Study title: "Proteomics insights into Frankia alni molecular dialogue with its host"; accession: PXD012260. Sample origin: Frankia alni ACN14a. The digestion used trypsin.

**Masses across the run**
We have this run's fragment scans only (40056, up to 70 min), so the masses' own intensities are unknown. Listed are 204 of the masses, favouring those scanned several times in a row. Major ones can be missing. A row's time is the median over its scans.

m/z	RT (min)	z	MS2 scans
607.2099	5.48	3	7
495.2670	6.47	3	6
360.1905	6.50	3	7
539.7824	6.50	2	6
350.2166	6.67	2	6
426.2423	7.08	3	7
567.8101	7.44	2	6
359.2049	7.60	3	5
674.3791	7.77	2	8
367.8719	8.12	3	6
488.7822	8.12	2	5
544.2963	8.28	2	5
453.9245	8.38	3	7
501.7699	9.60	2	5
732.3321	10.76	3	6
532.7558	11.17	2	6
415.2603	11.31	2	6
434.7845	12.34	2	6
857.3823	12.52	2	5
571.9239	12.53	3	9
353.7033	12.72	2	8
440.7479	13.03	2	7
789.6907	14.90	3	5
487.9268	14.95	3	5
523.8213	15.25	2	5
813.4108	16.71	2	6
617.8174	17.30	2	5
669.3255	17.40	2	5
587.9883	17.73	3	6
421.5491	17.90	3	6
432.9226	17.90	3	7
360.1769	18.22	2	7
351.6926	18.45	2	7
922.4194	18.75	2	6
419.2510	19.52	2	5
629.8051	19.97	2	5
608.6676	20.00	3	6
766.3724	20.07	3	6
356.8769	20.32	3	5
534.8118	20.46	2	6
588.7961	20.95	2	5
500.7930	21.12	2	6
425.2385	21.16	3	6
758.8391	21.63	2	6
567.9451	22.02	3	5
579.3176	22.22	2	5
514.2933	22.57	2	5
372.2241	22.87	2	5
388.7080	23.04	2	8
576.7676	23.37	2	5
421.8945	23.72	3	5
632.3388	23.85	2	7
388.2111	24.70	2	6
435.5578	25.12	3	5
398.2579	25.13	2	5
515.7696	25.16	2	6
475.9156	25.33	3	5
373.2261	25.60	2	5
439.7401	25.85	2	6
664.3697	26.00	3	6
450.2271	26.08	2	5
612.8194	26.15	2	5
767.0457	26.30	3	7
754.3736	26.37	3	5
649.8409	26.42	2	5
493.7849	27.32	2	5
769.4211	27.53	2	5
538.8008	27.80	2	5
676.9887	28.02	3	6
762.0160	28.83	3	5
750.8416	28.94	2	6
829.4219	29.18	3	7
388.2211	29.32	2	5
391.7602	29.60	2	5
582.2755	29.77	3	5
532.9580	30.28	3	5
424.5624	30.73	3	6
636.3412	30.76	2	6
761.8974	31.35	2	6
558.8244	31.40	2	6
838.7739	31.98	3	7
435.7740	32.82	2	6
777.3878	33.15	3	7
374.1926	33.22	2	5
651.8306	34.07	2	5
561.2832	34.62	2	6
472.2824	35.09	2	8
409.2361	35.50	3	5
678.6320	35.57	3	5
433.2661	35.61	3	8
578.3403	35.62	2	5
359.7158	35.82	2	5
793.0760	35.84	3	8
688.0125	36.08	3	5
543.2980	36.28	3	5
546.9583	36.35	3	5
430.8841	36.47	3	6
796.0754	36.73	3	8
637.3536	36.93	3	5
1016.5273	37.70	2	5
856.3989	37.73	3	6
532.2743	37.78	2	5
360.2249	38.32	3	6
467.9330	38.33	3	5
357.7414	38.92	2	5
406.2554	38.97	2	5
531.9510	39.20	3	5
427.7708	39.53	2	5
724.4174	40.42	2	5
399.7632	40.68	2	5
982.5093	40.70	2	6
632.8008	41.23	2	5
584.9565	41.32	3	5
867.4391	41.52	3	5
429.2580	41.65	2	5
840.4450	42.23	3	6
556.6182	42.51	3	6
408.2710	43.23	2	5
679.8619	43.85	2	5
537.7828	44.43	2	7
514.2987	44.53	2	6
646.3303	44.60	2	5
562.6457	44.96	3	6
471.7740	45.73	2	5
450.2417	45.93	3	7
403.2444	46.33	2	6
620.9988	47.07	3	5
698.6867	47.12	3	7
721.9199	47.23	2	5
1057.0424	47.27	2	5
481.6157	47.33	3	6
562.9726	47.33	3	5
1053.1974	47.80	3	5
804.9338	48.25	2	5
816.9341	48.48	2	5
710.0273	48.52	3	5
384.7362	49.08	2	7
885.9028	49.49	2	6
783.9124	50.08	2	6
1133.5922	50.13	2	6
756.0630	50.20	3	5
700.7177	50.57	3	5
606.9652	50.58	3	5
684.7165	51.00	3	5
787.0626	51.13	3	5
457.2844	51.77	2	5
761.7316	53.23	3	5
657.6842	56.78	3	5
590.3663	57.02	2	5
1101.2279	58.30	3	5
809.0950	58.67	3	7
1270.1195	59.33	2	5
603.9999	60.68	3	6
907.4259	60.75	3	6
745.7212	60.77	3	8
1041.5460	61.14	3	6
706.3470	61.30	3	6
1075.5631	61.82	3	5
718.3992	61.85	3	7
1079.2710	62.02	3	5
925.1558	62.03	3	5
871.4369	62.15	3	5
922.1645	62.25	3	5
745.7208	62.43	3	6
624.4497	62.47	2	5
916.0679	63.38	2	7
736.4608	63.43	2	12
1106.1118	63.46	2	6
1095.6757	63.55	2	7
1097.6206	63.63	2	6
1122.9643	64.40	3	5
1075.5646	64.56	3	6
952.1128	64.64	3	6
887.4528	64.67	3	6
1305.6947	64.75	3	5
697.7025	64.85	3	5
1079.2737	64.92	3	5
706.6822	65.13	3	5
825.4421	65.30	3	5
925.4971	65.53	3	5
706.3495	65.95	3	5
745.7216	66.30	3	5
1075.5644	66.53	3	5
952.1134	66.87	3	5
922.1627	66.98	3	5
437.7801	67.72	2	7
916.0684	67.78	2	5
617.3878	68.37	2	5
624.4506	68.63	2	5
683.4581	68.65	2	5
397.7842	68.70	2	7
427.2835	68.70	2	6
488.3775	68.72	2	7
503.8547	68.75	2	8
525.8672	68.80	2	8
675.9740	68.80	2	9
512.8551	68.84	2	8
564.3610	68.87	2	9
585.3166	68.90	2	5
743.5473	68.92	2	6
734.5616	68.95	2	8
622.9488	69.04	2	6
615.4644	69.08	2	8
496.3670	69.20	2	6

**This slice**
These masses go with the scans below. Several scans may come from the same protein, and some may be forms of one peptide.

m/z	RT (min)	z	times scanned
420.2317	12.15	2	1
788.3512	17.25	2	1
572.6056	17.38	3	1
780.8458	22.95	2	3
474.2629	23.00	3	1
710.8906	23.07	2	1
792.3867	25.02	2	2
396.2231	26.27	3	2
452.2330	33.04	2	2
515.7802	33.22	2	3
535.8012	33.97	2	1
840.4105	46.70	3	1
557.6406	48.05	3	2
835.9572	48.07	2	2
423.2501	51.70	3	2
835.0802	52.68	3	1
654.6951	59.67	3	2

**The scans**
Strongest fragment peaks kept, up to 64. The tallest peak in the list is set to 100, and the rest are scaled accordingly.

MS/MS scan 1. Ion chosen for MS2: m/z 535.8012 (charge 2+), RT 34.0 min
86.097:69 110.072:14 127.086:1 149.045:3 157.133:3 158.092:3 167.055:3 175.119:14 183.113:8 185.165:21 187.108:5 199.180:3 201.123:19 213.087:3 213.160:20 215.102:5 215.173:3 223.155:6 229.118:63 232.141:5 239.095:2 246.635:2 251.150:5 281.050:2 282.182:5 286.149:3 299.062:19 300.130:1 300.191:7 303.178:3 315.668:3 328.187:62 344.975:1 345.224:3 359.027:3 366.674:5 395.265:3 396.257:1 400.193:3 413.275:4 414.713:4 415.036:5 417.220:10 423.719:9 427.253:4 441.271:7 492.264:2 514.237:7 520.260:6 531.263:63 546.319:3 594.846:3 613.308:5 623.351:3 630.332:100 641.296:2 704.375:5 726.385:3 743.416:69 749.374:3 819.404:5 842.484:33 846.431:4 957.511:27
Matches:
- IDVLVNNAGR [99%]
From: Short-chain oxidoreductase (FRAAL4427, Q0RHF9)
What each peak is:
86.097 69 Imm-L/I
110.072 14 n/a
127.086 1 n/a
149.045 3 n/a
157.133 3 n/a
158.092 3 y1-NH3
167.055 3 n/a
175.119 14 y1
183.113 8 n/a
185.165 21 internal VL-CO
187.108 5 internal DV-CO
199.180 3 n/a
201.123 19 a2
213.087 3 n/a
213.160 20 internal VL
215.102 5 internal DV
215.173 3 n/a
223.155 6 n/a
229.118 63 b2
232.141 5 y2
239.095 2 n/a
246.635 2 n/a
251.150 5 n/a
281.050 2 n/a
282.182 5 n/a
286.149 3 y3-NH3
299.062 19 n/a
300.130 1 internal NNA
300.191 7 a3
303.178 3 y3
315.668 3 y6 2+
328.187 62 b3
344.975 1 n/a
345.224 3 n/a
359.027 3 n/a
366.674 5 n/a
395.265 3 n/a
396.257 1 n/a
400.193 3 y4-NH3
413.275 4 a4
414.713 4 n/a
415.036 5 n/a
417.220 10 y4
423.719 9 n/a
427.253 4 internal DVLV
441.271 7 b4
492.264 2 n/a
514.237 7 y5-NH3
520.260 6 n/a
531.263 63 y5
546.319 3 n/a
594.846 3 n/a
613.308 5 y6-NH3
623.351 3 n/a
630.332 100 y6
641.296 2 n/a
704.375 5 n/a
726.385 3 y7-NH3
743.416 69 y7
749.374 3 n/a
819.404 5 n/a
842.484 33 y8
846.431 4 n/a
957.511 27 y9

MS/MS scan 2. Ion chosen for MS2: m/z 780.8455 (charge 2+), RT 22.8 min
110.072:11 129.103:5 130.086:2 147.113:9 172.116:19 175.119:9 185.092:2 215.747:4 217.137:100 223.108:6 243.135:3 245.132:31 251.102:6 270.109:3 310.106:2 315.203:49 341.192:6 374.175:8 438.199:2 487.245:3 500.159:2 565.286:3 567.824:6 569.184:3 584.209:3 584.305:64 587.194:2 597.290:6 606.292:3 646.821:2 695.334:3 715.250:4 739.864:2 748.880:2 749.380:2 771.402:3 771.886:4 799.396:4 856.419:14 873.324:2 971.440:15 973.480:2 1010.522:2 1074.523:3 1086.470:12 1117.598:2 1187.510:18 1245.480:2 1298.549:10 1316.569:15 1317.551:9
Matches:
- MIETDN[Deamidated]GSQPGDPAK [99%]
From: Short-chain oxidoreductase (FRAAL4427, Q0RHF9)
What each peak is:
110.072 11 n/a
129.103 5 y1-H2O
130.086 2 y1-NH3
147.113 9 y1
172.116 19 n/a
175.119 9 n/a
185.092 2 n/a
215.747 4 n/a
217.137 100 a2
223.108 6 n/a
243.135 3 internal IE
245.132 31 b2
251.102 6 n/a
270.109 3 internal PGD
310.106 2 n/a
315.203 49 y3
341.192 6 n/a
374.175 8 b3
438.199 2 internal PGDPA
487.245 3 y5
500.159 2 n/a
565.286 3 n/a
567.824 6 n/a
569.184 3 n/a
584.209 3 n/a
584.305 64 y6
587.194 2 n/a
597.290 6 n/a
606.292 3 n/a
646.821 2 n/a
695.334 3 y7-NH3
715.250 4 n/a
739.864 2 n/a
748.880 2 n/a
749.380 2 n/a
771.402 3 n/a
771.886 4 n/a
799.396 4 y8
856.419 14 y9
873.324 2 n/a
971.440 15 y10
973.480 2 n/a
1010.522 2 n/a
1074.523 3 n/a
1086.470 12 y11
1117.598 2 n/a
1187.510 18 y12
1245.480 2 n/a
1298.549 10 y13-H2O
1316.569 15 y13
1317.551 9 n/a

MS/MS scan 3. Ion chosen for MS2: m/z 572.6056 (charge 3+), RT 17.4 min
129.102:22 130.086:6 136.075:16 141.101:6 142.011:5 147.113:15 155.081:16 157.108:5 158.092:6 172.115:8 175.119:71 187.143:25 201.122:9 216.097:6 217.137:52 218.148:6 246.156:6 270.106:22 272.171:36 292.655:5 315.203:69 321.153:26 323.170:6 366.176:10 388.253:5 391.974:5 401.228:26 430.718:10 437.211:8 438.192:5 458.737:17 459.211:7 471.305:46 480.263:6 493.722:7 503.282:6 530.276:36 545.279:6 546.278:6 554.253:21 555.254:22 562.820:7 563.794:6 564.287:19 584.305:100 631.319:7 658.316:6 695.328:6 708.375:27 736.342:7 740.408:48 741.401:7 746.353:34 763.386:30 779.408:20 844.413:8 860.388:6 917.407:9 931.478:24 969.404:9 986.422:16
Against scan 2, this peptide measures about 155.12 Da heavier. Shared peaks include that scan's y1, y3 and y6.
Matches:
- RMIETDNGSQPGDPAK [99%]
From: Short-chain oxidoreductase (FRAAL4427, Q0RHF9)
What each peak is:
129.102 22 y1-H2O
130.086 6 y1-NH3
136.075 16 n/a
141.101 6 n/a
142.011 5 n/a
147.113 15 y1
155.081 16 n/a
157.108 5 n/a
158.092 6 n/a
172.115 8 n/a
175.119 71 n/a
187.143 25 n/a
201.122 9 b3 2+
216.097 6 n/a
217.137 52 n/a
218.148 6 y2
246.156 6 n/a
270.106 22 internal PGD
272.171 36 n/a
292.655 5 y6 2+
315.203 69 y3
321.153 26 n/a
323.170 6 n/a
366.176 10 n/a
388.253 5 n/a
391.974 5 n/a
401.228 26 b3
430.718 10 n/a
437.211 8 n/a
438.192 5 n/a
458.737 17 n/a
459.211 7 b8 2+
471.305 46 n/a
480.263 6 n/a
493.722 7 b9-H2O 2+
503.282 6 n/a
530.276 36 b4
545.279 6 n/a
546.278 6 n/a
554.253 21 n/a
555.254 22 n/a
562.820 7 n/a
563.794 6 n/a
564.287 19 n/a
584.305 100 y6
631.319 7 b5
658.316 6 n/a
695.328 6 y7-NH3
708.375 27 n/a
736.342 7 n/a
740.408 48 n/a
741.401 7 n/a
746.353 34 b6
763.386 30 n/a
779.408 20 n/a
844.413 8 n/a
860.388 6 b7
917.407 9 b8
931.478 24 n/a
969.404 9 n/a
986.422 16 b9-H2O

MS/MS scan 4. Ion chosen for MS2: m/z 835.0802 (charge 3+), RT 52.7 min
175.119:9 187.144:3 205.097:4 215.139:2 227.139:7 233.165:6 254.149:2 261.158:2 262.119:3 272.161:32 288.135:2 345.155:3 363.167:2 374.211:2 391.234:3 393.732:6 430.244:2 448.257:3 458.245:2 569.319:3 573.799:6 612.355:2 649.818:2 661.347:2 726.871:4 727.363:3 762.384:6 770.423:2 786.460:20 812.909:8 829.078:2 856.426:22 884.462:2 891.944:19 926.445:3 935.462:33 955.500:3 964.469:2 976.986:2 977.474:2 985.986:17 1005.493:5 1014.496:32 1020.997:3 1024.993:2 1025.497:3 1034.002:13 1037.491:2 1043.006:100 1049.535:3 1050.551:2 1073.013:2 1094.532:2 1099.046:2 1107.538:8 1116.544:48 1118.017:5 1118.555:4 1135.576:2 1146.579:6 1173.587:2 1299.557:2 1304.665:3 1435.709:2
Matches:
- TGLFGGTSASTAMSVYADTVGPTRR [99%]
From: Short-chain oxidoreductase (FRAAL4427, Q0RHF9)
What each peak is:
175.119 9 y1
187.144 3 n/a
205.097 4 internal FG
215.139 2 n/a
227.139 7 n/a
233.165 6 internal LF-CO
254.149 2 b3-H2O
261.158 2 internal LF
262.119 3 internal FGG
272.161 32 b3
288.135 2 n/a
345.155 3 n/a
363.167 2 internal FGGT
374.211 2 n/a
391.234 3 n/a
393.732 6 y7 2+
430.244 2 n/a
448.257 3 n/a
458.245 2 n/a
569.319 3 y5-NH3
573.799 6 n/a
612.355 2 n/a
649.818 2 n/a
661.347 2 y12 2+
726.871 4 y13 2+
727.363 3 n/a
762.384 6 y14 2+
770.423 2 n/a
786.460 20 y7
812.909 8 y15 2+
829.078 2 p-H2O 3+
856.426 22 y16 2+
884.462 2 y8-NH3
891.944 19 y17 2+
926.445 3 n/a
935.462 33 y18 2+
955.500 3 y9-NH3
964.469 2 n/a
976.986 2 y19-H2O 2+
977.474 2 y19-NH3 2+
985.986 17 y19 2+
1005.493 5 y20-H2O 2+
1014.496 32 y20 2+
1020.997 3 n/a
1024.993 2 n/a
1025.497 3 n/a
1034.002 13 y21-H2O 2+
1037.491 2 n/a
1043.006 100 y21 2+
1049.535 3 n/a
1050.551 2 n/a
1073.013 2 n/a
1094.532 2 n/a
1099.046 2 n/a
1107.538 8 y22-H2O 2+
1116.544 48 y22 2+
1118.017 5 n/a
1118.555 4 y10-NH3
1135.576 2 y10
1146.579 6 n/a
1173.587 2 n/a
1299.557 2 n/a
1304.665 3 y12-NH3
1435.709 2 y13-NH3

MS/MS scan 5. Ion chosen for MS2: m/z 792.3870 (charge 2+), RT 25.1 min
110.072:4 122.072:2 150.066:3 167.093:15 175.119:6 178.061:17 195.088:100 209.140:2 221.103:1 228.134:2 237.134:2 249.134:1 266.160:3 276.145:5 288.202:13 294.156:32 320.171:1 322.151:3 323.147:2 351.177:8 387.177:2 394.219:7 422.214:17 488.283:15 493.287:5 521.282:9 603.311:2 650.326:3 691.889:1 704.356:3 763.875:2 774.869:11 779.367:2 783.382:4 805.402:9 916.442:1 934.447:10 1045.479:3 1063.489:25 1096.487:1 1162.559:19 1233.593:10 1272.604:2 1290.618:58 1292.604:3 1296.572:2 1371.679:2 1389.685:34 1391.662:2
Matches:
- GHVGAVEETTDAELR [99%]
From: Short-chain oxidoreductase (FRAAL4427, Q0RHF9)
What each peak is:
110.072 4 Imm-H
122.072 2 n/a
150.066 3 n/a
167.093 15 a2
175.119 6 y1
178.061 17 n/a
195.088 100 b2
209.140 2 internal HV-CO
221.103 1 n/a
228.134 2 internal VGA
237.134 2 internal HV
249.134 1 n/a
266.160 3 a3
276.145 5 b3-H2O
288.202 13 y2
294.156 32 b3
320.171 1 n/a
322.151 3 n/a
323.147 2 n/a
351.177 8 b4
387.177 2 n/a
394.219 7 a5
422.214 17 b5
488.283 15 y4
493.287 5 a6
521.282 9 b6
603.311 2 y5
650.326 3 b7
691.889 1 n/a
704.356 3 y6
763.875 2 y14 2+
774.869 11 n/a
779.367 2 b8
783.382 4 p-H2O 2+
805.402 9 y7
916.442 1 y8-H2O
934.447 10 y8
1045.479 3 y9-H2O
1063.489 25 y9
1096.487 1 b11
1162.559 19 y10
1233.593 10 y11
1272.604 2 y12-H2O
1290.618 58 y12
1292.604 3 n/a
1296.572 2 b13
1371.679 2 y13-H2O
1389.685 34 y13
1391.662 2 n/a

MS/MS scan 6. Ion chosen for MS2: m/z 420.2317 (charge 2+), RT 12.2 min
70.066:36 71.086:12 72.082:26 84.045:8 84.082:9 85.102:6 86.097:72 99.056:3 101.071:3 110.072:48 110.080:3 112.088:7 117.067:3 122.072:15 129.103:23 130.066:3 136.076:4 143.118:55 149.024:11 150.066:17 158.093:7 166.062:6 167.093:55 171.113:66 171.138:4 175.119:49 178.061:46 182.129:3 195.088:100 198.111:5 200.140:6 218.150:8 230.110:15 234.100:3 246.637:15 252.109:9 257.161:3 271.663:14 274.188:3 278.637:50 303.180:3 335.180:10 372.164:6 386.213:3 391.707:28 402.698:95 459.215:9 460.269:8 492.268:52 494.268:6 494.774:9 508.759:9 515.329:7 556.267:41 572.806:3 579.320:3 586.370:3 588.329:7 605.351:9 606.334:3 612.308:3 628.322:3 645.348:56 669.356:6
Matches:
- AVLPHM[Oxidation]R [98%]
From: Short-chain oxidoreductase (FRAAL4427, Q0RHF9)
What each peak is:
70.066 36 Imm-P
71.086 12 n/a
72.082 26 Imm-V
84.045 8 n/a
84.082 9 n/a
85.102 6 n/a
86.097 72 Imm-L/I
99.056 3 n/a
101.071 3 n/a
110.072 48 Imm-H
110.080 3 n/a
112.088 7 Imm-R-NH3
117.067 3 n/a
122.072 15 n/a
129.103 23 n/a
130.066 3 n/a
136.076 4 n/a
143.118 55 a2
149.024 11 n/a
150.066 17 n/a
158.093 7 y1-NH3
166.062 6 n/a
167.093 55 n/a
171.113 66 b2
171.138 4 n/a
175.119 49 y1
178.061 46 n/a
182.129 3 n/a
195.088 100 n/a
198.111 5 n/a
200.140 6 n/a
218.150 8 n/a
230.110 15 n/a
234.100 3 n/a
246.637 15 y4-CH4SO 2+
252.109 9 n/a
257.161 3 n/a
271.663 14 n/a
274.188 3 n/a
278.637 50 y4 2+
303.180 3 y5-CH4SO 2+
335.180 10 y5 2+
372.164 6 n/a
386.213 3 n/a
391.707 28 n/a
402.698 95 n/a
459.215 9 y3
460.269 8 n/a
492.268 52 y4-CH4SO
494.268 6 n/a
494.774 9 n/a
508.759 9 n/a
515.329 7 n/a
556.267 41 y4
572.806 3 n/a
579.320 3 n/a
586.370 3 n/a
588.329 7 n/a
605.351 9 y5-CH4SO
606.334 3 n/a
612.308 3 n/a
628.322 3 n/a
645.348 56 n/a
669.356 6 y5
Another precursor seems to contribute: GHGQWVR [z=2] - b2 = 195.088 | b3 = 252.109 | y2 = 274.188 | y3 = 460.269 | y4 = 588.329 | y5 = 645.348

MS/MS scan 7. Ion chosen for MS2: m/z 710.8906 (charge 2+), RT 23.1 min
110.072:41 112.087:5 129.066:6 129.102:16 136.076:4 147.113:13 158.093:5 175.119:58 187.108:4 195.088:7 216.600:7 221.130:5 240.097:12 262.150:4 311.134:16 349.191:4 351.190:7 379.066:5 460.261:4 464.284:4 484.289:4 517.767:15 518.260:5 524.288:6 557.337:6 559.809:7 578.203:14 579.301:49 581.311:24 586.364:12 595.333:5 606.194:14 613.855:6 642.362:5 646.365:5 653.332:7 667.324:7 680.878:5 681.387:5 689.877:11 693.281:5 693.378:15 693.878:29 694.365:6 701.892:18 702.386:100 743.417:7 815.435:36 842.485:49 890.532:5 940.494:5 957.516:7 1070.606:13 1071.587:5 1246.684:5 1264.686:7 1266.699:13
Relative to scan 1, the neutral mass is about 350.18 Da heavier. The peaks in common include scan 1's y1, y7, y8 and y9. Moved by the same mass: that scan's b2 to 579.301 (b5 here).
Matches:
- HGRIDVLVNNAGR [99%]
From: Short-chain oxidoreductase (FRAAL4427, Q0RHF9)
What each peak is:
110.072 41 Imm-H
112.087 5 Imm-R-NH3
129.066 6 internal AG
129.102 16 n/a
136.076 4 n/a
147.113 13 n/a
158.093 5 y1-NH3
175.119 58 y1
187.108 4 n/a
195.088 7 b2
216.600 7 n/a
221.130 5 n/a
240.097 12 n/a
262.150 4 n/a
311.134 16 n/a
349.191 4 n/a
351.190 7 b3
379.066 5 n/a
460.261 4 n/a
464.284 4 n/a
484.289 4 internal RIDV
517.767 15 n/a
518.260 5 n/a
524.288 6 n/a
557.337 6 n/a
559.809 7 b10 2+
578.203 14 n/a
579.301 49 b5
581.311 24 n/a
586.364 12 n/a
595.333 5 b11 2+
606.194 14 n/a
613.855 6 y11 2+
642.362 5 y12 2+
646.365 5 n/a
653.332 7 n/a
667.324 7 n/a
680.878 5 n/a
681.387 5 n/a
689.877 11 n/a
693.281 5 n/a
693.378 15 n/a
693.878 29 n/a
694.365 6 n/a
701.892 18 p-H2O 2+
702.386 100 p-NH3 2+
743.417 7 y7
815.435 36 n/a
842.485 49 y8
890.532 5 b8
940.494 5 y9-NH3
957.516 7 y9
1070.606 13 y10
1071.587 5 n/a
1246.684 5 b12
1264.686 7 n/a
1266.699 13 y12-NH3

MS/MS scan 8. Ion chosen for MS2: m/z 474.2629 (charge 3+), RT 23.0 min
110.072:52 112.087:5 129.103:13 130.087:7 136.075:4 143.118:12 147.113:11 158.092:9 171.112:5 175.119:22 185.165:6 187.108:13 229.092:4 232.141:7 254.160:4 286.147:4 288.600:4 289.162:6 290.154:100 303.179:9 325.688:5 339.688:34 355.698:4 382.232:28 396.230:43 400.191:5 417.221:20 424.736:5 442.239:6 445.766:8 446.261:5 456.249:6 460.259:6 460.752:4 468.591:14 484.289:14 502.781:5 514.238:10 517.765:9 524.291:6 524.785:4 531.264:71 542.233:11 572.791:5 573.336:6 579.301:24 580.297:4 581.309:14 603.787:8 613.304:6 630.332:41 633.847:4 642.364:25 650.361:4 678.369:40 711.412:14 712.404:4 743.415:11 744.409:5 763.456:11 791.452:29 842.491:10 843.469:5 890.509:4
The same neutral mass as scan 7, at another charge and at about the same time. The peaks in common include that scan's b5, y1, y7, y8 and y12 2+.
Matches:
- HGRIDVLVNNAGR [99%]
From: Short-chain oxidoreductase (FRAAL4427, Q0RHF9)
What each peak is:
110.072 52 Imm-H
112.087 5 Imm-R-NH3
129.103 13 n/a
130.087 7 n/a
136.075 4 n/a
143.118 12 n/a
147.113 11 n/a
158.092 9 y1-NH3
171.112 5 n/a
175.119 22 y1
185.165 6 n/a
187.108 13 n/a
229.092 4 internal NN
232.141 7 y2
254.160 4 n/a
286.147 4 n/a
288.600 4 n/a
289.162 6 n/a
290.154 100 b5 2+
303.179 9 y3
325.688 5 n/a
339.688 34 b6 2+
355.698 4 n/a
382.232 28 n/a
396.230 43 b7 2+
400.191 5 y4-NH3
417.221 20 y4
424.736 5 n/a
442.239 6 internal GRID
445.766 8 b8 2+
446.261 5 b4-H2O
456.249 6 n/a
460.259 6 n/a
460.752 4 n/a
468.591 14 p-NH3 3+
484.289 14 internal RIDV
502.781 5 b9 2+
514.238 10 y5-NH3
517.765 9 n/a
524.291 6 n/a
524.785 4 n/a
531.264 71 y5
542.233 11 n/a
572.791 5 n/a
573.336 6 n/a
579.301 24 b5
580.297 4 n/a
581.309 14 n/a
603.787 8 n/a
613.304 6 y6-NH3
630.332 41 y6
633.847 4 y12-NH3 2+
642.364 25 y12 2+
650.361 4 n/a
678.369 40 b6
711.412 14 n/a
712.404 4 n/a
743.415 11 y7
744.409 5 n/a
763.456 11 a7
791.452 29 b7
842.491 10 y8
843.469 5 n/a
890.509 4 n/a

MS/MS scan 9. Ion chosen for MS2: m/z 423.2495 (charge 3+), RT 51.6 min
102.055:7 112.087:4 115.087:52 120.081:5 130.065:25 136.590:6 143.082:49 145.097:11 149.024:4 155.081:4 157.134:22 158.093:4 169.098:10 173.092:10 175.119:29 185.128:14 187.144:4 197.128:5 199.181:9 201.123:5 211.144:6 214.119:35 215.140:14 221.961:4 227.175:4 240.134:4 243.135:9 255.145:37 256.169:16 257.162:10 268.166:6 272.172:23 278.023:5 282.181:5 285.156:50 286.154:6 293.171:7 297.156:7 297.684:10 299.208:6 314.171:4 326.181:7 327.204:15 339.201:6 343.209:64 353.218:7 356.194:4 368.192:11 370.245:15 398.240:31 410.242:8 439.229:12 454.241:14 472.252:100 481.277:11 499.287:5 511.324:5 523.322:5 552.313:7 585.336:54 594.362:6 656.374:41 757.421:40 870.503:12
Matches:
- AAAAIITALEAPR [99%]
From: Short-chain oxidoreductase (FRAAL4427, Q0RHF9)
What each peak is:
102.055 7 Imm-E
112.087 4 Imm-R-NH3
115.087 52 a2
120.081 5 n/a
130.065 25 n/a
136.590 6 y2 2+
143.082 49 b2
145.097 11 internal TA-CO
149.024 4 n/a
155.081 4 internal TA-H2O
157.134 22 internal AI-CO
158.093 4 y1-NH3
169.098 10 internal AP
173.092 10 internal TA
175.119 29 y1
185.128 14 internal AI
187.144 4 internal IT-CO
197.128 5 internal IT-H2O
199.181 9 internal II-CO
201.123 5 n/a
211.144 6 n/a
214.119 35 b3
215.140 14 internal IT
221.961 4 n/a
227.175 4 internal II
240.134 4 n/a
243.135 9 internal LE
255.145 37 y2-NH3
256.169 16 n/a
257.162 10 a4
268.166 6 n/a
272.172 23 y2
278.023 5 n/a
282.181 5 n/a
285.156 50 b4
286.154 6 n/a
293.171 7 y5 2+
297.156 7 n/a
297.684 10 n/a
299.208 6 n/a
314.171 4 internal ALE
326.181 7 y3-NH3
327.204 15 internal AAAI
339.201 6 n/a
343.209 64 y3
353.218 7 n/a
356.194 4 n/a
368.192 11 n/a
370.245 15 a5
398.240 31 b5
410.242 8 n/a
439.229 12 n/a
454.241 14 y4-H2O
472.252 100 y4
481.277 11 n/a
499.287 5 n/a
511.324 5 b6
523.322 5 n/a
552.313 7 n/a
585.336 54 y5
594.362 6 b7-H2O
656.374 41 y6
757.421 40 y7
870.503 12 y8

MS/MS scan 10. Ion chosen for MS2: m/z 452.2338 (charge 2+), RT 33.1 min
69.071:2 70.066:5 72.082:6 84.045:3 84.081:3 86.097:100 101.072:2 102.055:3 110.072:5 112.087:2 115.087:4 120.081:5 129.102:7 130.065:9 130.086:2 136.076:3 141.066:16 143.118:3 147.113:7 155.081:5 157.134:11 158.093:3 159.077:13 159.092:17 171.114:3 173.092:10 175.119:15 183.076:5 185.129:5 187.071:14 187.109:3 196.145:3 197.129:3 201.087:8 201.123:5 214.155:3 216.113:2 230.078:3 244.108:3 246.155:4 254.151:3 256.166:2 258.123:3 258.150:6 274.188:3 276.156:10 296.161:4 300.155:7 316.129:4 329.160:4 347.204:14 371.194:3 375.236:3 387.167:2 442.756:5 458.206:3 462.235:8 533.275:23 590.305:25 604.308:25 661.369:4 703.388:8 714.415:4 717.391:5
Matches:
- ADIAAWEK [99%]
From: Short-chain oxidoreductase (FRAAL4427, Q0RHF9)
What each peak is:
69.071 2 n/a
70.066 5 n/a
72.082 6 n/a
84.045 3 Imm-E-H2O
84.081 3 Imm-K-NH3
86.097 100 Imm-L/I
101.072 2 n/a
102.055 3 Imm-E
110.072 5 n/a
112.087 2 n/a
115.087 4 n/a
120.081 5 n/a
129.102 7 y1-H2O
130.065 9 n/a
130.086 2 y1-NH3
136.076 3 n/a
141.066 16 n/a
143.118 3 n/a
147.113 7 y1
155.081 5 n/a
157.134 11 internal IA-CO
158.093 3 n/a
159.077 13 a2
159.092 17 Imm-W
171.114 3 n/a
173.092 10 n/a
175.119 15 n/a
183.076 5 n/a
185.129 5 internal IA
187.071 14 b2
187.109 3 n/a
196.145 3 n/a
197.129 3 n/a
201.087 8 n/a
201.123 5 n/a
214.155 3 n/a
216.113 2 n/a
230.078 3 n/a
244.108 3 n/a
246.155 4 n/a
254.151 3 n/a
256.166 2 internal IAA
258.123 3 internal AW
258.150 6 n/a
274.188 3 n/a
276.156 10 y2
296.161 4 n/a
300.155 7 b3
316.129 4 internal WE
329.160 4 internal AAW
347.204 14 n/a
371.194 3 b4
375.236 3 n/a
387.167 2 internal AWE
442.756 5 n/a
458.206 3 internal AAWE
462.235 8 y3
533.275 23 y4
590.305 25 n/a
604.308 25 y5
661.369 4 n/a
703.388 8 n/a
714.415 4 n/a
717.391 5 y6

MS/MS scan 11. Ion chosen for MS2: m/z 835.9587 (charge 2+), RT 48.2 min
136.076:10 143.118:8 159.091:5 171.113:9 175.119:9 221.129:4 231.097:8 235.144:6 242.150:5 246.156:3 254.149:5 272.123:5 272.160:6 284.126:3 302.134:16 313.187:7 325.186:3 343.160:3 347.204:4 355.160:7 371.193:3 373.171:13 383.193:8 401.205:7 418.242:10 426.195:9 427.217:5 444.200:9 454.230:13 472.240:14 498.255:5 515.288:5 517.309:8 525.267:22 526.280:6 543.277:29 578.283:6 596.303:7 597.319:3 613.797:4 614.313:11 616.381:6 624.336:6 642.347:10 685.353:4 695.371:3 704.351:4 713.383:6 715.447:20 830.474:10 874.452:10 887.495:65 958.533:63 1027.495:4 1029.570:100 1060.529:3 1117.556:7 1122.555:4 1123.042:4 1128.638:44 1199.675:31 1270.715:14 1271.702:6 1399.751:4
Matches:
- AVTEAAVAAGDVVVATAR [99%]
From: Short-chain oxidoreductase (FRAAL4427, Q0RHF9)
What each peak is:
136.076 10 n/a
143.118 8 a2
159.091 5 n/a
171.113 9 b2
175.119 9 y1
221.129 4 n/a
231.097 8 internal TE
235.144 6 n/a
242.150 5 internal AAV
246.156 3 y2
254.149 5 b3-H2O
272.123 5 internal EAA
272.160 6 b3
284.126 3 internal TEA-H2O
302.134 16 internal TEA
313.187 7 internal AAVA
325.186 3 n/a
343.160 3 internal AGDV
347.204 4 y3
355.160 7 n/a
371.193 3 internal EAAV
373.171 13 internal TEAA
383.193 8 b4-H2O
401.205 7 b4
418.242 10 y4
426.195 9 n/a
427.217 5 n/a
444.200 9 n/a
454.230 13 b5-H2O
472.240 14 b5
498.255 5 n/a
515.288 5 y11 2+
517.309 8 y5
525.267 22 b6-H2O
526.280 6 n/a
543.277 29 b6
578.283 6 n/a
596.303 7 n/a
597.319 3 n/a
613.797 4 n/a
614.313 11 n/a
616.381 6 y6
624.336 6 b7-H2O
642.347 10 b7
685.353 4 n/a
695.371 3 b8-H2O
704.351 4 n/a
713.383 6 b8
715.447 20 y7
830.474 10 y8
874.452 10 n/a
887.495 65 y9
958.533 63 y10
1027.495 4 n/a
1029.570 100 y11
1060.529 3 n/a
1117.556 7 n/a
1122.555 4 n/a
1123.042 4 n/a
1128.638 44 y12
1199.675 31 y13
1270.715 14 y14
1271.702 6 n/a
1399.751 4 y15

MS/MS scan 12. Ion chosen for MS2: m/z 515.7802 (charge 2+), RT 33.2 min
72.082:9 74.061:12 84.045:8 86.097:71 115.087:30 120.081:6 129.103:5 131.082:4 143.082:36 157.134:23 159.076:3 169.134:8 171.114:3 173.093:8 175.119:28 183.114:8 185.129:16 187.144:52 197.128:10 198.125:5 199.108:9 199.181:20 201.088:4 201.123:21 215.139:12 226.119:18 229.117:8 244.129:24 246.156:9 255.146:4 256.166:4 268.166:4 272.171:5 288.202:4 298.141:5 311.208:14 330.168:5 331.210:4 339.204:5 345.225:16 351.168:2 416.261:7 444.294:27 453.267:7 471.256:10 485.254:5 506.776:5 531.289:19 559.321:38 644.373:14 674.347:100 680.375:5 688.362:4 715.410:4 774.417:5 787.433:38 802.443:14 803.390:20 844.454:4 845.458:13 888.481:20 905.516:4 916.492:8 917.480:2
Matches:
- AATLDDVVAR [99%]
From: Short-chain oxidoreductase (FRAAL4427, Q0RHF9)
What each peak is:
72.082 9 Imm-V
74.061 12 Imm-T
84.045 8 n/a
86.097 71 Imm-L/I
115.087 30 a2
120.081 6 n/a
129.103 5 n/a
131.082 4 n/a
143.082 36 b2
157.134 23 n/a
159.076 3 n/a
169.134 8 n/a
171.114 3 internal VA
173.093 8 internal AT
175.119 28 y1
183.114 8 n/a
185.129 16 n/a
187.144 52 internal TL-CO
197.128 10 internal TL-H2O
198.125 5 n/a
199.108 9 n/a
199.181 20 n/a
201.088 4 n/a
201.123 21 n/a
215.139 12 internal TL
226.119 18 b3-H2O
229.117 8 n/a
244.129 24 b3
246.156 9 y2
255.146 4 n/a
256.166 4 n/a
268.166 4 n/a
272.171 5 n/a
288.202 4 n/a
298.141 5 n/a
311.208 14 n/a
330.168 5 internal TLD
331.210 4 n/a
339.204 5 b4-H2O
345.225 16 y3
351.168 2 n/a
416.261 7 n/a
444.294 27 y4
453.267 7 n/a
471.256 10 y9-H2O 2+
485.254 5 n/a
506.776 5 p-H2O 2+
531.289 19 n/a
559.321 38 y5
644.373 14 n/a
674.347 100 y6
680.375 5 n/a
688.362 4 n/a
715.410 4 n/a
774.417 5 n/a
787.433 38 y7
802.443 14 n/a
803.390 20 n/a
844.454 4 n/a
845.458 13 n/a
888.481 20 y8
905.516 4 n/a
916.492 8 n/a
917.480 2 n/a
Another precursor seems to contribute: EVSALDIQR [z=2] - b2 = 229.117 | y3 = 416.261 | y4 = 531.289 | y5 = 644.373 | y6 = 715.410 | y7 = 802.443

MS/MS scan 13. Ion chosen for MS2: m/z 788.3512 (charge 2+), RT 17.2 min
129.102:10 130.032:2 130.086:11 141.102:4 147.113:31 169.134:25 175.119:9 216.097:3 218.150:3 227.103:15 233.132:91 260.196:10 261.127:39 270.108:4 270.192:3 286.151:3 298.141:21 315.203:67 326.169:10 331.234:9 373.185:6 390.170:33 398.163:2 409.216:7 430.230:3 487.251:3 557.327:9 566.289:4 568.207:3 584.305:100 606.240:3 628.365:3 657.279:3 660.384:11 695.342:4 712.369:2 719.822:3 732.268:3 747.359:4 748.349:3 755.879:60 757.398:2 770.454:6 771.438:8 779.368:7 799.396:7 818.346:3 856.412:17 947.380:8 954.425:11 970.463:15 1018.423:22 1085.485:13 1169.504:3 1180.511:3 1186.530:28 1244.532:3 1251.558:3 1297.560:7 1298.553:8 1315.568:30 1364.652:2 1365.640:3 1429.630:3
Relative to scan 2, this peptide measures about 15.01 Da heavier. The peaks in common include that scan's y1, y3, y5, y6, y8 and y9.
Matches:
- M[Oxidation]IETDNGSQPGDPAK [99%]
From: Short-chain oxidoreductase (FRAAL4427, Q0RHF9)
What each peak is:
129.102 10 y1-H2O
130.032 2 n/a
130.086 11 y1-NH3
141.102 4 n/a
147.113 31 y1
169.134 25 n/a
175.119 9 n/a
216.097 3 internal SQ
218.150 3 y2
227.103 15 n/a
233.132 91 a2
260.196 10 n/a
261.127 39 b2
270.108 4 internal PGD
270.192 3 n/a
286.151 3 n/a
298.141 21 n/a
315.203 67 y3
326.169 10 b3-CH4SO
331.234 9 n/a
373.185 6 n/a
390.170 33 b3
398.163 2 n/a
409.216 7 n/a
430.230 3 y4
487.251 3 y5
557.327 9 n/a
566.289 4 y6-H2O
568.207 3 n/a
584.305 100 y6
606.240 3 b5
628.365 3 n/a
657.279 3 n/a
660.384 11 n/a
695.342 4 y7-NH3
712.369 2 y7
719.822 3 n/a
732.268 3 n/a
747.359 4 n/a
748.349 3 n/a
755.879 60 n/a
757.398 2 n/a
770.454 6 n/a
771.438 8 n/a
779.368 7 n/a
799.396 7 y8
818.346 3 n/a
856.412 17 y9
947.380 8 n/a
954.425 11 n/a
970.463 15 y10
1018.423 22 n/a
1085.485 13 y11
1169.504 3 y12-NH3
1180.511 3 n/a
1186.530 28 y12
1244.532 3 n/a
1251.558 3 n/a
1297.560 7 y13-H2O
1298.553 8 y13-NH3
1315.568 30 y13
1364.652 2 n/a
1365.640 3 n/a
1429.630 3 n/a
Another precursor seems to contribute: REQAAM[Oxidation]DEAPEAIK [z=2] - y2 = 260.196 | b2 = 286.151 | y3 = 331.234 | y5 = 557.327 | y6 = 628.365 | b7 = 818.346 | b9 = 1018.423

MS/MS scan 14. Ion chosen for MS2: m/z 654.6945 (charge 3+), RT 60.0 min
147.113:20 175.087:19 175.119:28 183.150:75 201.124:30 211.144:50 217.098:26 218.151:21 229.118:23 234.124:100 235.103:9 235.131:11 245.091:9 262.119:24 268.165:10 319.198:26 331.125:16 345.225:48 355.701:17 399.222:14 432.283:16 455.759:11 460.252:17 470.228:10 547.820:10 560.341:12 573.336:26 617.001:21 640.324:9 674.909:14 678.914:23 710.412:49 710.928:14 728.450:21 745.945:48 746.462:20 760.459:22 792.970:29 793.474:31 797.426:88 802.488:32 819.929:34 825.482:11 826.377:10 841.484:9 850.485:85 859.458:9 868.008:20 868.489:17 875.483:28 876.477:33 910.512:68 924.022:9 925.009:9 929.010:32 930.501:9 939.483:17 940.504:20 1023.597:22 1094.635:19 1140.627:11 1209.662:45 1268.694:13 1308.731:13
Matches:
- LPLGSDAVDAIISHLDGLR [99%]
From: Short-chain oxidoreductase (FRAAL4427, Q0RHF9)
What each peak is:
147.113 20 n/a
175.087 19 n/a
175.119 28 y1
183.150 75 a2
201.124 30 n/a
211.144 50 b2
217.098 26 n/a
218.151 21 n/a
229.118 23 n/a
234.124 100 n/a
235.103 9 n/a
235.131 11 n/a
245.091 9 n/a
262.119 24 n/a
268.165 10 internal PLG
319.198 26 n/a
331.125 16 internal GSDA
345.225 48 y3
355.701 17 y6 2+
399.222 14 y7 2+
432.283 16 n/a
455.759 11 y8 2+
460.252 17 y4
470.228 10 internal PLGSD
547.820 10 y10 2+
560.341 12 n/a
573.336 26 y5
617.001 21 y18 3+
640.324 9 n/a
674.909 14 n/a
678.914 23 n/a
710.412 49 n/a
710.928 14 n/a
728.450 21 n/a
745.945 48 n/a
746.462 20 n/a
760.459 22 n/a
792.970 29 n/a
793.474 31 n/a
797.426 88 y7
802.488 32 n/a
819.929 34 y16 2+
825.482 11 n/a
826.377 10 n/a
841.484 9 n/a
850.485 85 n/a
859.458 9 n/a
868.008 20 n/a
868.489 17 n/a
875.483 28 n/a
876.477 33 y17 2+
910.512 68 y8
924.022 9 n/a
925.009 9 n/a
929.010 32 n/a
930.501 9 n/a
939.483 17 b10
940.504 20 n/a
1023.597 22 y9
1094.635 19 y10
1140.627 11 n/a
1209.662 45 y11
1268.694 13 n/a
1308.731 13 y12

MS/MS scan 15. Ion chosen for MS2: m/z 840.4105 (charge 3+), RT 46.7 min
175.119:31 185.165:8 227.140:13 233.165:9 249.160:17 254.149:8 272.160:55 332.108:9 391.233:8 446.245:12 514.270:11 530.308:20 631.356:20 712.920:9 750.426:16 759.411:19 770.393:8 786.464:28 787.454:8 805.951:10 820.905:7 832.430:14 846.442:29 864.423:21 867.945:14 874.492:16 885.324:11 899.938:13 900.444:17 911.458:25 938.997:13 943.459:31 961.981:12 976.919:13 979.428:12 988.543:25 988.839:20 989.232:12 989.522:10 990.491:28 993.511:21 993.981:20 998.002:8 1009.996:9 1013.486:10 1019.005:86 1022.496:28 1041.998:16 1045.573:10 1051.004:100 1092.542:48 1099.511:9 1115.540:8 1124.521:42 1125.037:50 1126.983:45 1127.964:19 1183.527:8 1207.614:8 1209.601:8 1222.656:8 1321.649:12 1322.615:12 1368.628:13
Compared with scan 4, this peptide measures about 15.99 Da heavier. Shared peaks include scan 4's b3, y1 and y7. Moved by the same mass, divided by the ion's charge: scan 4's y14 2+ to 770.393, y15 2+ to 820.905, y16 2+ to 864.423, y17 2+ to 899.938, y18 2+ to 943.459.
Matches:
- TGLFGGTSASTAM[Oxidation]SVYADTVGPTRR [99%]
From: Short-chain oxidoreductase (FRAAL4427, Q0RHF9)
What each peak is:
175.119 31 y1
185.165 8 n/a
227.140 13 n/a
233.165 9 n/a
249.160 17 n/a
254.149 8 b3-H2O
272.160 55 b3
332.108 9 n/a
391.233 8 n/a
446.245 12 n/a
514.270 11 n/a
530.308 20 n/a
631.356 20 n/a
712.920 9 n/a
750.426 16 n/a
759.411 19 n/a
770.393 8 y14 2+
786.464 28 y7
787.454 8 n/a
805.951 10 n/a
820.905 7 y15 2+
832.430 14 y16-CH4SO 2+
846.442 29 n/a
864.423 21 y16 2+
867.945 14 y17-CH4SO 2+
874.492 16 n/a
885.324 11 n/a
899.938 13 y17 2+
900.444 17 y17 2+ isotope
911.458 25 y18-CH4SO 2+
938.997 13 n/a
943.459 31 y18 2+
961.981 12 y19-CH4SO 2+
976.919 13 n/a
979.428 12 n/a
988.543 25 n/a
988.839 20 n/a
989.232 12 n/a
989.522 10 n/a
990.491 28 y20-CH4SO 2+
993.511 21 n/a
993.981 20 y19 2+
998.002 8 n/a
1009.996 9 n/a
1013.486 10 y20-H2O 2+
1019.005 86 y21-CH4SO 2+
1022.496 28 y20 2+
1041.998 16 y21-H2O 2+
1045.573 10 n/a
1051.004 100 y21 2+
1092.542 48 y22-CH4SO 2+
1099.511 9 n/a
1115.540 8 y22-H2O 2+
1124.521 42 y22 2+
1125.037 50 n/a
1126.983 45 n/a
1127.964 19 n/a
1183.527 8 n/a
1207.614 8 n/a
1209.601 8 y24 2+
1222.656 8 n/a
1321.649 12 n/a
1322.615 12 n/a
1368.628 13 n/a

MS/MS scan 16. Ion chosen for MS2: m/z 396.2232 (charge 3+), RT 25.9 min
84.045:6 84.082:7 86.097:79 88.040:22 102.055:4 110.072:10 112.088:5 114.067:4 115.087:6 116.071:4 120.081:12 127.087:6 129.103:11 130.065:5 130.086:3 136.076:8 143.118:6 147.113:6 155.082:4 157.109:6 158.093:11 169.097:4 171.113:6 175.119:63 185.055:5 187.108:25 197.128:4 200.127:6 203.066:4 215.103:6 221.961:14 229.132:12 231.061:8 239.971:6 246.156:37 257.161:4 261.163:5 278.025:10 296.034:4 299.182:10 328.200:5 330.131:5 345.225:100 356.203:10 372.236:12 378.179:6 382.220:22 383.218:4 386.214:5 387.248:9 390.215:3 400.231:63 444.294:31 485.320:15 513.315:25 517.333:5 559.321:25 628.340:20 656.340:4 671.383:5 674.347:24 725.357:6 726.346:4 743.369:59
Against scan 12, this peptide measures about 156.10 Da heavier. Shared peaks include that scan's y1, y2, y3, y4, y5 and y6. Moved by the same mass: that scan's b2 to 299.182 (b3 here), b3 to 400.231 (b4 here).
Matches:
- RAATLDDVVAR [99%]
From: Short-chain oxidoreductase (FRAAL4427, Q0RHF9)
What each peak is:
84.045 6 n/a
84.082 7 n/a
86.097 79 Imm-L/I
88.040 22 Imm-D
102.055 4 n/a
110.072 10 n/a
112.088 5 Imm-R-NH3
114.067 4 n/a
115.087 6 n/a
116.071 4 n/a
120.081 12 n/a
127.087 6 n/a
129.103 11 n/a
130.065 5 n/a
130.086 3 n/a
136.076 8 n/a
143.118 6 internal VA-CO
147.113 6 n/a
155.082 4 n/a
157.109 6 y1-H2O
158.093 11 y1-NH3
169.097 4 n/a
171.113 6 internal VA
175.119 63 y1
185.055 5 n/a
187.108 25 internal DV-CO
197.128 4 n/a
200.127 6 n/a
203.066 4 internal DD-CO
215.103 6 internal DV
221.961 14 n/a
229.132 12 y2-NH3
231.061 8 internal DD
239.971 6 n/a
246.156 37 y2
257.161 4 b5 2+
261.163 5 n/a
278.025 10 n/a
296.034 4 n/a
299.182 10 b3
328.200 5 y3-NH3
330.131 5 internal DDV
345.225 100 y3
356.203 10 n/a
372.236 12 a4
378.179 6 n/a
382.220 22 b4-H2O
383.218 4 n/a
386.214 5 n/a
387.248 9 n/a
390.215 3 n/a
400.231 63 b4
444.294 31 y4
485.320 15 a5
513.315 25 b5
517.333 5 n/a
559.321 25 y5
628.340 20 b6
656.340 4 y6-H2O
671.383 5 n/a
674.347 24 y6
725.357 6 b7-H2O
726.346 4 b7-NH3
743.369 59 b7

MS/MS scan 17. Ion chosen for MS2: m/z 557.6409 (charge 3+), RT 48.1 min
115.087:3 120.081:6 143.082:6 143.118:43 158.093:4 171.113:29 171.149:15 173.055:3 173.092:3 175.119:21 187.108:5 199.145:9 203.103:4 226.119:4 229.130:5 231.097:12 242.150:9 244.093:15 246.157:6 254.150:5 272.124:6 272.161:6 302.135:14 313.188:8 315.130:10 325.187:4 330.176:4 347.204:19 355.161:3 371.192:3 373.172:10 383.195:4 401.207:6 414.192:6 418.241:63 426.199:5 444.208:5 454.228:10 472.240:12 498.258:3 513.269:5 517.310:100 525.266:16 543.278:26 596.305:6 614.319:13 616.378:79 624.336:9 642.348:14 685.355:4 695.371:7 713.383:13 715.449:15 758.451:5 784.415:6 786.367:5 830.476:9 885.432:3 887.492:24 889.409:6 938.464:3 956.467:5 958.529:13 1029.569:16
Same neutral mass as scan 11, in a different charge state and at about the same time. The peaks in common include scan 11's y4, y5, y6, y7, y8, y9, y10 and y11.
Matches:
- AVTEAAVAAGDVVVATAR [99%]
From: Short-chain oxidoreductase (FRAAL4427, Q0RHF9)
What each peak is:
115.087 3 internal AA-CO
120.081 6 n/a
143.082 6 internal AA
143.118 43 a2
158.093 4 y1-NH3
171.113 29 b2
171.149 15 internal VV-CO
173.055 3 internal GD
173.092 3 internal AT
175.119 21 y1
187.108 5 n/a
199.145 9 internal VV
203.103 4 internal TE-CO
226.119 4 n/a
229.130 5 y2-NH3
231.097 12 internal TE
242.150 9 internal AAV
244.093 15 internal AGD
246.157 6 y2
254.150 5 b3-H2O
272.124 6 internal EAA
272.161 6 b3
302.135 14 internal TEA
313.188 8 internal AAVA
315.130 10 internal AAGD
325.187 4 n/a
330.176 4 y3-NH3
347.204 19 y3
355.161 3 n/a
371.192 3 internal EAAV
373.172 10 internal TEAA
383.195 4 b4-H2O
401.207 6 b4
414.192 6 n/a
418.241 63 y4
426.199 5 n/a
444.208 5 n/a
454.228 10 b5-H2O
472.240 12 b5
498.258 3 n/a
513.269 5 n/a
517.310 100 y5
525.266 16 b6-H2O
543.278 26 b6
596.305 6 n/a
614.319 13 n/a
616.378 79 y6
624.336 9 b7-H2O
642.348 14 b7
685.355 4 n/a
695.371 7 b8-H2O
713.383 13 b8
715.449 15 y7
758.451 5 n/a
784.415 6 b9
786.367 5 n/a
830.476 9 y8
885.432 3 n/a
887.492 24 y9
889.409 6 n/a
938.464 3 b11-H2O
956.467 5 b11
958.529 13 y10
1029.569 16 y11

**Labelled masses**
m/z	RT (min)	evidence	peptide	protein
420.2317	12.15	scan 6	AVLPHM[Oxidation]R	Short-chain oxidoreductase (Q0RHF9)
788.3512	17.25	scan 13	M[Oxidation]IETDNGSQPGDPAK	Short-chain oxidoreductase (Q0RHF9)
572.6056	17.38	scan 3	RMIETDNGSQPGDPAK	Short-chain oxidoreductase (Q0RHF9)
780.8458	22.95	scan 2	MIETDN[Deamidated]GSQPGDPAK	Short-chain oxidoreductase (Q0RHF9)
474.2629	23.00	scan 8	HGRIDVLVNNAGR	Short-chain oxidoreductase (Q0RHF9)
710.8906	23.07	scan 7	HGRIDVLVNNAGR	Short-chain oxidoreductase (Q0RHF9)
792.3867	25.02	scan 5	GHVGAVEETTDAELR	Short-chain oxidoreductase (Q0RHF9)
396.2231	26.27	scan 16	RAATLDDVVAR	Short-chain oxidoreductase (Q0RHF9)
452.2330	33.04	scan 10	ADIAAWEK	Short-chain oxidoreductase (Q0RHF9)
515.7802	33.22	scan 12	AATLDDVVAR	Short-chain oxidoreductase (Q0RHF9)
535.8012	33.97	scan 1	IDVLVNNAGR	Short-chain oxidoreductase (Q0RHF9)
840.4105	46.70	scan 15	TGLFGGTSASTAM[Oxidation]SVYADTVGPTRR	Short-chain oxidoreductase (Q0RHF9)
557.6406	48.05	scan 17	AVTEAAVAAGDVVVATAR	Short-chain oxidoreductase (Q0RHF9)
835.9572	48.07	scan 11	AVTEAAVAAGDVVVATAR	Short-chain oxidoreductase (Q0RHF9)
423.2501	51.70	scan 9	AAAAIITALEAPR	Short-chain oxidoreductase (Q0RHF9)
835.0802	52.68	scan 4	TGLFGGTSASTAMSVYADTVGPTRR	Short-chain oxidoreductase (Q0RHF9)
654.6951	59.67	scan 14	LPLGSDAVDAIISHLDGLR	Short-chain oxidoreductase (Q0RHF9)

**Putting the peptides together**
- Scans 1, 2, 3, 4, 5, 6, 7, 8, 9, 10, 11, 12, 13, 14, 15, 16 and 17: 13 peptides of Short-chain oxidoreductase (FRAAL4427, Q0RHF9). These scans cover residues 11-39, 68-95, 111-117, 177-229 and 234-260 of its 269 residues.